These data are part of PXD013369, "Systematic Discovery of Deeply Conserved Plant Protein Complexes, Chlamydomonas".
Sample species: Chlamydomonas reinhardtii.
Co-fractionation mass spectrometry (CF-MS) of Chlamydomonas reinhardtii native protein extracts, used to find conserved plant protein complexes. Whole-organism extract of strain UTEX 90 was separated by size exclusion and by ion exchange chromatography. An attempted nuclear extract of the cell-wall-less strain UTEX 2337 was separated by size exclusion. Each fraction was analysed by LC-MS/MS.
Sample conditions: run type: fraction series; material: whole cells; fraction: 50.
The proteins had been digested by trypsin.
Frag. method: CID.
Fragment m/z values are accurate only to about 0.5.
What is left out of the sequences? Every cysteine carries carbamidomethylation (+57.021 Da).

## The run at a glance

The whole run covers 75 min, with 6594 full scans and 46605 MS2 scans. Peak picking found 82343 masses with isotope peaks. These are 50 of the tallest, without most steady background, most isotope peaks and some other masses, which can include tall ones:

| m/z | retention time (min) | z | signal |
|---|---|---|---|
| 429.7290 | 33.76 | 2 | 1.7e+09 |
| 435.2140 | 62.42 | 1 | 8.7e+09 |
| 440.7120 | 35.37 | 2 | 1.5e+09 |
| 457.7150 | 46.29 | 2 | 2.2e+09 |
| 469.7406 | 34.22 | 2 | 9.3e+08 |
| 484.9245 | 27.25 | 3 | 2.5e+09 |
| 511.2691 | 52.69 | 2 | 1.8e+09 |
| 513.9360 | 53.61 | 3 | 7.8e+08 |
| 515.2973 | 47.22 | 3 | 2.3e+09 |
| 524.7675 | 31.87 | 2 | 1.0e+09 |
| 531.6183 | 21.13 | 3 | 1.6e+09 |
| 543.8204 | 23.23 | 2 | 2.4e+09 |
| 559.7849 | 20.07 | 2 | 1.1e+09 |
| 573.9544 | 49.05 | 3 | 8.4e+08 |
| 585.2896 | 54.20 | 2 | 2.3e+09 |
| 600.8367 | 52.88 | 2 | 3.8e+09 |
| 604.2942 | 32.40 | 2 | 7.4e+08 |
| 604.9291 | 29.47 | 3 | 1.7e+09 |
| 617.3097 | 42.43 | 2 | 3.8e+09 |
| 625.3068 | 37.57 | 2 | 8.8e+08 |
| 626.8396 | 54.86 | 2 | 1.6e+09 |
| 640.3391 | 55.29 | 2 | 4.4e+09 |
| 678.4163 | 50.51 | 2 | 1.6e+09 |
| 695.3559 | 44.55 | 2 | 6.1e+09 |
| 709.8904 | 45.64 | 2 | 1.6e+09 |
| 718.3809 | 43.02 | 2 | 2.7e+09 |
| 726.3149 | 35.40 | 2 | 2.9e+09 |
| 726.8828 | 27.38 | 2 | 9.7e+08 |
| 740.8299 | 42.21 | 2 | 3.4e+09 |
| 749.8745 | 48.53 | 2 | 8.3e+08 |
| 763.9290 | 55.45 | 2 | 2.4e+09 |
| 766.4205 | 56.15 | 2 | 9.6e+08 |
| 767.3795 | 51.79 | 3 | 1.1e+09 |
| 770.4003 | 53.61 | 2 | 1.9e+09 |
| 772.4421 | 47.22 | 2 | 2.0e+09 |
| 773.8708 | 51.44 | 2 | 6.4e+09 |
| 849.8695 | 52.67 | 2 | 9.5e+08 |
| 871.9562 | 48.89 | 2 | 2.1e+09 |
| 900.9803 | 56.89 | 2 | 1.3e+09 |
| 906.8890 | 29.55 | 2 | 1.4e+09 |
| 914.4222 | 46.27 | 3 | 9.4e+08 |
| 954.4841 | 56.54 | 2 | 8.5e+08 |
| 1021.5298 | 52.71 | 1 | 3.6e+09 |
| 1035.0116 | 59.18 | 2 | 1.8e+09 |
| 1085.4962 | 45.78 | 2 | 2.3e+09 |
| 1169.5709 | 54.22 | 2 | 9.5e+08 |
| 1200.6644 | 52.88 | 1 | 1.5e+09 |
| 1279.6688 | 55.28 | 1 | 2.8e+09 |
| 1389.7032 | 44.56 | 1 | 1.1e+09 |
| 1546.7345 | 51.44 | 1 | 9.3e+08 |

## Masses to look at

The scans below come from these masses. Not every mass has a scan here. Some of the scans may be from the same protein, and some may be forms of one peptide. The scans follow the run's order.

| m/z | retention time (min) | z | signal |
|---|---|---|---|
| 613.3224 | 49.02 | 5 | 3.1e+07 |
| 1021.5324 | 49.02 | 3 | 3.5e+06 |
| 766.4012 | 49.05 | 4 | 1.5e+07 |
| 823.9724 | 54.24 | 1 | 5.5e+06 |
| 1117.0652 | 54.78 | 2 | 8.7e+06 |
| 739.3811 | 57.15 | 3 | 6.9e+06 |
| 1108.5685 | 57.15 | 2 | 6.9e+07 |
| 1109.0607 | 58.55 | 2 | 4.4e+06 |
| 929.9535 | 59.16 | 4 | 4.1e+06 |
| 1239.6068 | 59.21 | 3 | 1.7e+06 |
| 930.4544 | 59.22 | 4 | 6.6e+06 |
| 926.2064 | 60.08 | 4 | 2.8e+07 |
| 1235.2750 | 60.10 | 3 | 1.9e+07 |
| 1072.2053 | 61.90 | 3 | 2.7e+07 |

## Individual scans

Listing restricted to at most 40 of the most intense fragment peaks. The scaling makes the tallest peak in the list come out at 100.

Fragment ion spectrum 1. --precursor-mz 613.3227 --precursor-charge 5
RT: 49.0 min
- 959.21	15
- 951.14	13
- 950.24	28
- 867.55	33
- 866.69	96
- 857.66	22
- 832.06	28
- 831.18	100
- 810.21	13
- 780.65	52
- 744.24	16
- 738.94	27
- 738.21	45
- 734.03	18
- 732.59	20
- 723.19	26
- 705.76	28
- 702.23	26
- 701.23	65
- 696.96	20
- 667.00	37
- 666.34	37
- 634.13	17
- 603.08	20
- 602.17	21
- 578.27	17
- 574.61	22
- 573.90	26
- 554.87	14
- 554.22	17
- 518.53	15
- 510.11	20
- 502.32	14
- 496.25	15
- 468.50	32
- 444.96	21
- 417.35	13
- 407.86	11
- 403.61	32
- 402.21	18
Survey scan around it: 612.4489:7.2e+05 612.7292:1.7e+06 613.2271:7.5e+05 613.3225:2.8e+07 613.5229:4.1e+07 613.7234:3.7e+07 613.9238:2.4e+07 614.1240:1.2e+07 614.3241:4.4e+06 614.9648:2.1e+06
Proposed sequence: IMIHQPLGGAQGQATDIEIQANEILHHK (probable, 90%)
Source protein: ATP-dependent Clp protease proteolytic subunit (CHLRE_12g486100v5, A8IL21)
Interpreted peaks: 417.35 -> b7++; 510.11 -> b10++; 573.90 -> b11++; 666.34 -> b13++ or y11++; 723.19 -> y12++; 780.65 -> y13++; 810.21 -> b16++; 831.18 -> y14++; 857.66 -> b17-H2O++ or y15-H2O++; 866.69 -> y15++ or b17++; 959.21 -> y17++

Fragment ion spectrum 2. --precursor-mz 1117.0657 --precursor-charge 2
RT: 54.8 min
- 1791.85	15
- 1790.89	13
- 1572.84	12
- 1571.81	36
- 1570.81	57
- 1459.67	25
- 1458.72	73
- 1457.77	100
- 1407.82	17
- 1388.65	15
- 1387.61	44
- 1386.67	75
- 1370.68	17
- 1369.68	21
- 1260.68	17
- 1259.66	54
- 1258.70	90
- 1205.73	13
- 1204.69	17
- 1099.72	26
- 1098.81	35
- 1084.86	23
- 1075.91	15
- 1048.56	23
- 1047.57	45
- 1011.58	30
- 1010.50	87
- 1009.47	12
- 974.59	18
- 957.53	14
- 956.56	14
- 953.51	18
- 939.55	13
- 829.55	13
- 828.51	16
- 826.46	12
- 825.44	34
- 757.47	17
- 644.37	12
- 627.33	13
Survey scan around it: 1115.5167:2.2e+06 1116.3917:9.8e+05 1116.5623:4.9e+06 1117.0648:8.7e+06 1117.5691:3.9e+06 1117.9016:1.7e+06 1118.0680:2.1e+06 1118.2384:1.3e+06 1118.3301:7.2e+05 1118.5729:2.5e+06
Proposed sequence: LTLNGYLAQFTGQSM[Oxidation]ETITK isolated at M+1 (probable, 90%)
Source protein: ATP-dependent Clp protease proteolytic subunit (CHLRE_12g486100v5, A8IL21)
Interpreted peaks: 644.37 -> b6-H2O; 757.47 -> b7-H2O; 825.44 -> y7; 826.46 -> y7 iso1; 828.51 -> b8-H2O; 953.51 -> y8; 956.56 -> b9-H2O; 974.59 -> b9; 1009.47 -> y18++; 1010.50 -> y9; 1011.58 -> y9 iso1; 1204.69 -> b11-H2O; 1205.73 -> b11-H2O iso1; 1258.70 -> y11; 1259.66 -> y11 iso1; 1369.68 -> y12-NH3; 1370.68 -> y12-NH3 iso1; 1386.67 -> y12; 1387.61 -> y12 iso1; 1407.82 -> b13; 1457.77 -> y13; 1458.72 -> y13 iso1; 1570.81 -> y14; 1571.81 -> y14 iso1; 1790.89 -> y16; 1791.85 -> y16 iso1

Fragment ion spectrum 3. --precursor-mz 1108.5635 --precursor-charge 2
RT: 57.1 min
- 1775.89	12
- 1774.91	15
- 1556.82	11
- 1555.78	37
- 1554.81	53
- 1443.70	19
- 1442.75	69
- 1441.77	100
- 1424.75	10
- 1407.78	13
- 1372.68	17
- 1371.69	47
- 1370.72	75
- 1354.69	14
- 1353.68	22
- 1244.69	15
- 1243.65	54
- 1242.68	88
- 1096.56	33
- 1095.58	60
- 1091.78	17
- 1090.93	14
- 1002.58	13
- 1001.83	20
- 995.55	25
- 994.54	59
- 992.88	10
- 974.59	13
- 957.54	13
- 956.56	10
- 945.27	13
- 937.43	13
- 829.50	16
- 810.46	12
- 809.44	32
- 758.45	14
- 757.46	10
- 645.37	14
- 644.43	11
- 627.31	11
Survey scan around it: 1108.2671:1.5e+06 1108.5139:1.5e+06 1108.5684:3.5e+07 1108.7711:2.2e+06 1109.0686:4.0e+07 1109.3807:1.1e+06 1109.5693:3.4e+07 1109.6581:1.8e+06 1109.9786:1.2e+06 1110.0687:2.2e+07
Proposed sequence: LTLNGYLAQFTGQSMETITK (secure, 99%)
Source protein: ATP-dependent Clp protease proteolytic subunit (CHLRE_12g486100v5, A8IL21)
Interpreted peaks: 644.43 -> b6-H2O; 645.37 -> b6-NH3; 757.46 -> b7-H2O; 758.45 -> b7-NH3; 809.44 -> y7; 810.46 -> y7 iso1; 829.50 -> b8-NH3; 937.43 -> y8; 945.27 -> y17++; 956.56 -> b9-H2O; 957.54 -> b9-NH3; 974.59 -> b9; 994.54 -> y9; 995.55 -> y9 iso1; 1001.83 -> y18++; 1095.58 -> y10; 1096.56 -> y10 iso1; 1242.68 -> y11; 1243.65 -> y11 iso1; 1353.68 -> y12-NH3; 1354.69 -> y12-NH3 iso1; 1370.72 -> y12; 1371.69 -> y12 iso1; 1407.78 -> b13; 1424.75 -> y13-NH3; 1441.77 -> y13; 1442.75 -> y13 iso1; 1554.81 -> y14; 1555.78 -> y14 iso1; 1774.91 -> y16; 1775.89 -> y16 iso1

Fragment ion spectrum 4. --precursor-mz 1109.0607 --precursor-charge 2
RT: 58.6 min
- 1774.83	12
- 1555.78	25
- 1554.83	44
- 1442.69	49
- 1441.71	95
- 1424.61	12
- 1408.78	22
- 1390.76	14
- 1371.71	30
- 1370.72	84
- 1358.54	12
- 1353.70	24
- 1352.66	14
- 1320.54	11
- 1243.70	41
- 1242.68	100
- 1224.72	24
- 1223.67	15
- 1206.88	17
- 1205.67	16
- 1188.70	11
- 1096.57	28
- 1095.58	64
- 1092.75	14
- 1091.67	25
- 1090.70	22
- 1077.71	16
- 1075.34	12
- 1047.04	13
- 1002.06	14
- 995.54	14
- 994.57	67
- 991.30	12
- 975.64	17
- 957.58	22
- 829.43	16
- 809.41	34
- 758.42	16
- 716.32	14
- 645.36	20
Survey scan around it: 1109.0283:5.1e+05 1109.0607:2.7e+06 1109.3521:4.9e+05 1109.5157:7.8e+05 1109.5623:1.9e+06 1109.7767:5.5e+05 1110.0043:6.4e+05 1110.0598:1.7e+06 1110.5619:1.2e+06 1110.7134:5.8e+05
Compared with scan 3, the neutral mass is about 0.99 Da heavier. The peaks in common include that scan's y9, y10, y11, y12, y13, y14, y16 and y18++.
Proposed sequence: LTLN[Deamidated]GYLAQFTGQSMETITK (probable, 85%)
Source protein: ATP-dependent Clp protease proteolytic subunit (CHLRE_12g486100v5, A8IL21)
Interpreted peaks: 645.36 -> b6-H2O; 758.42 -> b7-H2O; 809.41 -> y7; 829.43 -> b8-H2O; 957.58 -> b9-H2O; 975.64 -> b9; 994.57 -> y9; 995.54 -> y9 iso1; 1002.06 -> y18++; 1095.58 -> y10; 1096.57 -> y10 iso1; 1205.67 -> b11-H2O; 1223.67 -> b11; 1224.72 -> y11-H2O; 1242.68 -> y11; 1243.70 -> y11 iso1; 1352.66 -> y12-H2O; 1353.70 -> y12-NH3; 1370.72 -> y12; 1371.71 -> y12 iso1; 1390.76 -> b13-H2O; 1408.78 -> b13; 1441.71 -> y13; 1442.69 -> y13 iso1; 1554.83 -> y14; 1555.78 -> y14 iso1; 1774.83 -> y16

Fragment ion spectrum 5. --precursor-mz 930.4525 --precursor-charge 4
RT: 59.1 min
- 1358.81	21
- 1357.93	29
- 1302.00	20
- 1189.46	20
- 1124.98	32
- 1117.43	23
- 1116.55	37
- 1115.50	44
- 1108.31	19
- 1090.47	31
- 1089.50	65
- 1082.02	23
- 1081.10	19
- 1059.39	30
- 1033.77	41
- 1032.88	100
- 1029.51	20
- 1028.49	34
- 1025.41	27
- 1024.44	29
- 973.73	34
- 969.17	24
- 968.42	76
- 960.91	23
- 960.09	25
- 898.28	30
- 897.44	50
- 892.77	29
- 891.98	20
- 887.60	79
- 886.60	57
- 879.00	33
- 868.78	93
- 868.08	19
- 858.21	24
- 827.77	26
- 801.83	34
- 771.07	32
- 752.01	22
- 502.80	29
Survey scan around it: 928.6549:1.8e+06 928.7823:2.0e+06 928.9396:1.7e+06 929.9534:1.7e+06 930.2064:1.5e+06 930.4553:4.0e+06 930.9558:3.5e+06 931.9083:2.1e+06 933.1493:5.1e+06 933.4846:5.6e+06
Proposed sequence: DTDRDFFMSPQEAIEYGLVDAIISKPQM[Oxidation]LQ[Deamidated]SR isolated at M+1 (uncertain, 40%); or DTDRDFFMSPQEAIEYGLVDAIISKPQ[Deamidated]M[Oxidation]LQSR isolated at M+1 (outside chance, 20%); or DTDRDFFMSPQ[Deamidated]EAIEYGLVDAIISKPQM[Oxidation]LQSR isolated at M+1 (outside chance, 15%); or DTDRDFFMSPQEAIEYGLVDAIISKPQM[Oxidation]LQSR isolated at M+2 (outside chance, 10%)
A deamidated peptide is hard to tell from a heavier isotope of the unmodified one.
Source protein: ATP-dependent Clp protease proteolytic subunit (CHLRE_12g486100v5, A8IL21)
Interpreted peaks for the leading candidate: 502.80 -> y8++; 771.07 -> b13++; 827.77 -> b14++; 868.78 -> y23+++; 891.98 -> b15++; 897.44 -> b7; 898.28 -> b7 iso1; 968.42 -> y17++; 973.73 -> b16++; 1028.49 -> b8; 1029.51 -> b8 iso1; 1032.88 -> y18++; 1089.50 -> y19++; 1108.31 -> b19++; 1115.50 -> b9; 1116.55 -> b9 iso1; 1124.98 -> y20++; 1357.93 -> b24++

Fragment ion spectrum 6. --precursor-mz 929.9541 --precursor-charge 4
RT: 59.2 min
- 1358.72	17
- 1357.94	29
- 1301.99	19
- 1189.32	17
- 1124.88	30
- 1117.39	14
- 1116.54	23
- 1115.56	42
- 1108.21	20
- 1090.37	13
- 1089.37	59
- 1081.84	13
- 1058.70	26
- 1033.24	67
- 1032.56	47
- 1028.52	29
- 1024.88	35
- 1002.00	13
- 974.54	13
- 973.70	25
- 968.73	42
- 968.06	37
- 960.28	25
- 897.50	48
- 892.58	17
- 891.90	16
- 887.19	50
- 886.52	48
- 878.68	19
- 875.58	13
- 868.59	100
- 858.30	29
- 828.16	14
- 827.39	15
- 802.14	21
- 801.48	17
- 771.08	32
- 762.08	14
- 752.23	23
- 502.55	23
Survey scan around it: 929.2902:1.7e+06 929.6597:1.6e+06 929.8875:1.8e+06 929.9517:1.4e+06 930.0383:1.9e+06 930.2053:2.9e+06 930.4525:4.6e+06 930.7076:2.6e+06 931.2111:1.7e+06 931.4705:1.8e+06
Proposed sequence: DTDRDFFMSPQEAIEYGLVDAIISKPQM[Oxidation]LQSR (probable, 90%)
Source protein: ATP-dependent Clp protease proteolytic subunit (CHLRE_12g486100v5, A8IL21)
Interpreted peaks: 502.55 -> y8++; 752.23 -> y13++; 771.08 -> b13++; 801.48 -> y14++; 827.39 -> b14++; 868.59 -> y23+++; 875.58 -> y7; 886.52 -> y16++; 897.50 -> b7; 968.06 -> y17++; 973.70 -> b16++; 1002.00 -> b17++; 1028.52 -> b8; 1032.56 -> y18++; 1058.70 -> b18++; 1089.37 -> y19++; 1108.21 -> b19++; 1115.56 -> b9; 1116.54 -> b9 iso1; 1124.88 -> y20++; 1189.32 -> y21++; 1301.99 -> y23++; 1357.94 -> b24++

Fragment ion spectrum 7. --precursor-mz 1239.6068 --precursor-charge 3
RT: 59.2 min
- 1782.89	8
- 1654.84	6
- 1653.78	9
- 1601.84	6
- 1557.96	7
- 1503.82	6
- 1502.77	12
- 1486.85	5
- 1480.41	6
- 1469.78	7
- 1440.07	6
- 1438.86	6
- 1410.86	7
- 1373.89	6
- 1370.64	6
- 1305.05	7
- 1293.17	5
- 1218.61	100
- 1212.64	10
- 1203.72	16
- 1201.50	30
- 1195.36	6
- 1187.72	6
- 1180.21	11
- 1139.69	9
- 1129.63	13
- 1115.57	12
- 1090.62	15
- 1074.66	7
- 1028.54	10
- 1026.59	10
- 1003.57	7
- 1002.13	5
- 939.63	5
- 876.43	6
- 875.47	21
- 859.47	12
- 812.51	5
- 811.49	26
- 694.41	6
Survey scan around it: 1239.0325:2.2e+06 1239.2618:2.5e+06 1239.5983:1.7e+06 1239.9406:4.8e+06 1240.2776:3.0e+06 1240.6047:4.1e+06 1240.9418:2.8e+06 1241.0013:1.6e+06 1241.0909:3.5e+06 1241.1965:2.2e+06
The same neutral mass as scan 6, in a different charge state and at about the same time. The peaks in common include scan 6's b8, b9, b17++ and y7.
Proposed sequence: DTDRDFFMSPQEAIEYGLVDAIISKPQM[Oxidation]LQSR (secure, 99%)
Source protein: ATP-dependent Clp protease proteolytic subunit (CHLRE_12g486100v5, A8IL21)
Interpreted peaks: 694.41 -> y12++; 875.47 -> y7; 876.43 -> y7 iso1; 1002.13 -> b17++; 1003.57 -> y8; 1028.54 -> b8; 1090.62 -> y9; 1115.57 -> b9; 1129.63 -> y29+++; 1180.21 -> y21-H2O++; 1201.50 -> b21++ or y31+++; 1203.72 -> y10; 1212.64 -> b10; 1410.86 -> y25++; 1469.78 -> b12; 1502.77 -> y13; 1503.82 -> y13 iso1; 1557.96 -> y27++; 1601.84 -> y14; 1653.78 -> b14; 1654.84 -> b14 iso1; 1782.89 -> b15

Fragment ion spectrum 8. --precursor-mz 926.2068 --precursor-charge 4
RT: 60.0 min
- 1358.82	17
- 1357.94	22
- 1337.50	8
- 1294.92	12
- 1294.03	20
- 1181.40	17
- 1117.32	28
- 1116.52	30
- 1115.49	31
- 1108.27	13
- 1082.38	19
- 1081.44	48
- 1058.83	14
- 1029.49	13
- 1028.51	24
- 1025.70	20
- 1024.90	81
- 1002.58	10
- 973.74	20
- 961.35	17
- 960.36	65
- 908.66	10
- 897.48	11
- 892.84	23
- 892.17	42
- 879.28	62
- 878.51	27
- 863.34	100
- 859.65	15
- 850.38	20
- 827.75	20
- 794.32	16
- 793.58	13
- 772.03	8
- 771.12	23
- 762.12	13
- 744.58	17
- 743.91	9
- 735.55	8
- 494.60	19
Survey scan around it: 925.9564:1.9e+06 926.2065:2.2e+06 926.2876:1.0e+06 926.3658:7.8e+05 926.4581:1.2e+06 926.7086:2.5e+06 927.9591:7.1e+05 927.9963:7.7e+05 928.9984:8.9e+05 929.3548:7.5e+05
Proposed sequence: DTDRDFFMSPQEAIEYGLVDAIISKPQMLQSR isolated at M+1 (probable, 85%); or DTDRDFFMSPQ[Deamidated]EAIEYGLVDAIISKPQMLQSR (outside chance, 5%)
A deamidated peptide is hard to tell from a heavier isotope of the unmodified one.
Source protein: ATP-dependent Clp protease proteolytic subunit (CHLRE_12g486100v5, A8IL21)
Interpreted peaks for the leading candidate: 494.60 -> y8++; 735.55 -> b12++; 743.91 -> y13++; 771.12 -> b13++; 793.58 -> y14++; 827.75 -> b14++; 859.65 -> y7; 878.51 -> y16++; 892.17 -> b15++ or y24+++; 897.48 -> b7; 960.36 -> y17++; 973.74 -> b16++; 1024.90 -> y18++; 1028.51 -> b8; 1029.49 -> b8 iso1; 1058.83 -> b18++; 1081.44 -> y19++; 1115.49 -> b9; 1181.40 -> y21++; 1294.03 -> y23++; 1337.50 -> y24++; 1357.94 -> b24++

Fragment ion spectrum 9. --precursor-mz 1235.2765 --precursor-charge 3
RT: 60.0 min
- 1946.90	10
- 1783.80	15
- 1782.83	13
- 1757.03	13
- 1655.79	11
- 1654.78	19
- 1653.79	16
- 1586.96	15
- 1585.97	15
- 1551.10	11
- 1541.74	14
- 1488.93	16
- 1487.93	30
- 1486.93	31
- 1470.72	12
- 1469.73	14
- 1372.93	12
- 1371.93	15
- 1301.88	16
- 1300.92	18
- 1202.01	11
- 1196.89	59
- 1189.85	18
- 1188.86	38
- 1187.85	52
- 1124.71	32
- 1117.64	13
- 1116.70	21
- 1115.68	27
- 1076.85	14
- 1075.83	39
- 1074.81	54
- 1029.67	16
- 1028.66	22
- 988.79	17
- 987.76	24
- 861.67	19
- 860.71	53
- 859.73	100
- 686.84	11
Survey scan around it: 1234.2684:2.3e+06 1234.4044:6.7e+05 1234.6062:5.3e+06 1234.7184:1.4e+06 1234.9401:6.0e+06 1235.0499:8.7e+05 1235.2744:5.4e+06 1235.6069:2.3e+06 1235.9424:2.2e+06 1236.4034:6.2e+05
Proposed sequence: DTDRDFFMSPQEAIEYGLVDAIISKPQMLQSR isolated at M+3 (probable, 85%)
Source protein: ATP-dependent Clp protease proteolytic subunit (CHLRE_12g486100v5, A8IL21)
Interpreted peaks: 686.84 -> y12++; 859.73 -> y7; 860.71 -> y7 iso1; 987.76 -> y8; 988.79 -> y8 iso1; 1028.66 -> b8; 1029.67 -> b8 iso1; 1074.81 -> y9; 1075.83 -> y9 iso1; 1115.68 -> b9; 1187.85 -> y10; 1188.86 -> y10 iso1; 1300.92 -> y11; 1301.88 -> y11 iso1; 1371.93 -> y12; 1372.93 -> y12 iso1; 1469.73 -> b12; 1486.93 -> y13; 1487.93 -> y13 iso1; 1585.97 -> y14; 1586.96 -> y14 iso1; 1653.79 -> b14; 1654.78 -> b14 iso1; 1782.83 -> b15; 1783.80 -> b15 iso1

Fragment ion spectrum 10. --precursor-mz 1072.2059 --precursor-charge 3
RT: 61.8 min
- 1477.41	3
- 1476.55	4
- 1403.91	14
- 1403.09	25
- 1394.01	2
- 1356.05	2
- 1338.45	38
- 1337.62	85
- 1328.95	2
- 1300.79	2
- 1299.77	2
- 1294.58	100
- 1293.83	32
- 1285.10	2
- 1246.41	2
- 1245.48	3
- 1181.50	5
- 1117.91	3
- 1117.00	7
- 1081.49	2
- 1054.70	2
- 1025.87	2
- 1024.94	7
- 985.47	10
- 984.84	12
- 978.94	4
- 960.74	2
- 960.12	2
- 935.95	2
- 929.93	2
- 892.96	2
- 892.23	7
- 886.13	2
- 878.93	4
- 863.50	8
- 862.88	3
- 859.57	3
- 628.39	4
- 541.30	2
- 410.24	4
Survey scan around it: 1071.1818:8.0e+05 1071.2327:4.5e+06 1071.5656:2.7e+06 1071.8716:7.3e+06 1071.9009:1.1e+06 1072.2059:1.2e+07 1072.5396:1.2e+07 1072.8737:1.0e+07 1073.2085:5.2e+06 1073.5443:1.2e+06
Proposed sequence: DFFMSPQEAIEYGLVDAIISKPQMLQSR isolated at M+1 (probable, 90%)
Source protein: ATP-dependent Clp protease proteolytic subunit (CHLRE_12g486100v5, A8IL21)
Interpreted peaks: 410.24 -> b3; 541.30 -> b4; 628.39 -> b5; 859.57 -> y7; 862.88 -> y23+++; 878.93 -> y16++; 892.23 -> y24+++; 984.84 -> y26+++; 1024.94 -> y18++; 1117.00 -> y20++; 1181.50 -> y21++; 1245.48 -> y22++; 1293.83 -> y23++; 1337.62 -> y24++; 1394.01 -> y25-H2O++; 1403.09 -> y25++; 1476.55 -> y26++

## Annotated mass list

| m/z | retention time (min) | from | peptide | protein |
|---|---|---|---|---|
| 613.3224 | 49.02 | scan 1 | IMIHQPLGGAQGQATDIEIQANEILHHK | ATP-dependent Clp protease proteolytic subunit (A8IL21) |
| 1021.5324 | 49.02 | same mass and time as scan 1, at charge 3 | IMIHQPLGGAQGQATDIEIQANEILHHK | ATP-dependent Clp protease proteolytic subunit (A8IL21) |
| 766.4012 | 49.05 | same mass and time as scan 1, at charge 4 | IMIHQPLGGAQGQATDIEIQANEILHHK | ATP-dependent Clp protease proteolytic subunit (A8IL21) |
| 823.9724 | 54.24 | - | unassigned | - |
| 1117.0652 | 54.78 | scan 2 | LTLNGYLAQFTGQSM[Oxidation]ETITK isolated at M+1 | ATP-dependent Clp protease proteolytic subunit (A8IL21) |
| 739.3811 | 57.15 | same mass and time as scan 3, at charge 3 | LTLNGYLAQFTGQSMETITK | ATP-dependent Clp protease proteolytic subunit (A8IL21) |
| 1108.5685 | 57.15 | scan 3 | LTLNGYLAQFTGQSMETITK | ATP-dependent Clp protease proteolytic subunit (A8IL21) |
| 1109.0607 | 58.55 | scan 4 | LTLN[Deamidated]GYLAQFTGQSMETITK | ATP-dependent Clp protease proteolytic subunit (A8IL21) |
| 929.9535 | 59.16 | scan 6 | DTDRDFFMSPQEAIEYGLVDAIISKPQM[Oxidation]LQSR | ATP-dependent Clp protease proteolytic subunit (A8IL21) |
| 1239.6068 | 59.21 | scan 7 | DTDRDFFMSPQEAIEYGLVDAIISKPQM[Oxidation]LQSR | ATP-dependent Clp protease proteolytic subunit (A8IL21) |
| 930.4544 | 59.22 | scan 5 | DTDRDFFMSPQEAIEYGLVDAIISKPQM[Oxidation]LQ[Deamidated]SR isolated at M+1 (uncertain) | ATP-dependent Clp protease proteolytic subunit (A8IL21) |
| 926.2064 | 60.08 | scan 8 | DTDRDFFMSPQEAIEYGLVDAIISKPQMLQSR isolated at M+1 | ATP-dependent Clp protease proteolytic subunit (A8IL21) |
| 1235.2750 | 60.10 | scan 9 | DTDRDFFMSPQEAIEYGLVDAIISKPQMLQSR isolated at M+3 | ATP-dependent Clp protease proteolytic subunit (A8IL21) |
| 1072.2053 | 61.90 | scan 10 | DFFMSPQEAIEYGLVDAIISKPQMLQSR isolated at M+1 | ATP-dependent Clp protease proteolytic subunit (A8IL21) |

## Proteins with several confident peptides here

- Scans 1, 2, 3, 4, 5, 6, 7, 8, 9 and 10: 4 peptides of ATP-dependent Clp protease proteolytic subunit (CHLRE_12g486100v5, A8IL21). These scans cover residues 171-250 of its 256 residues.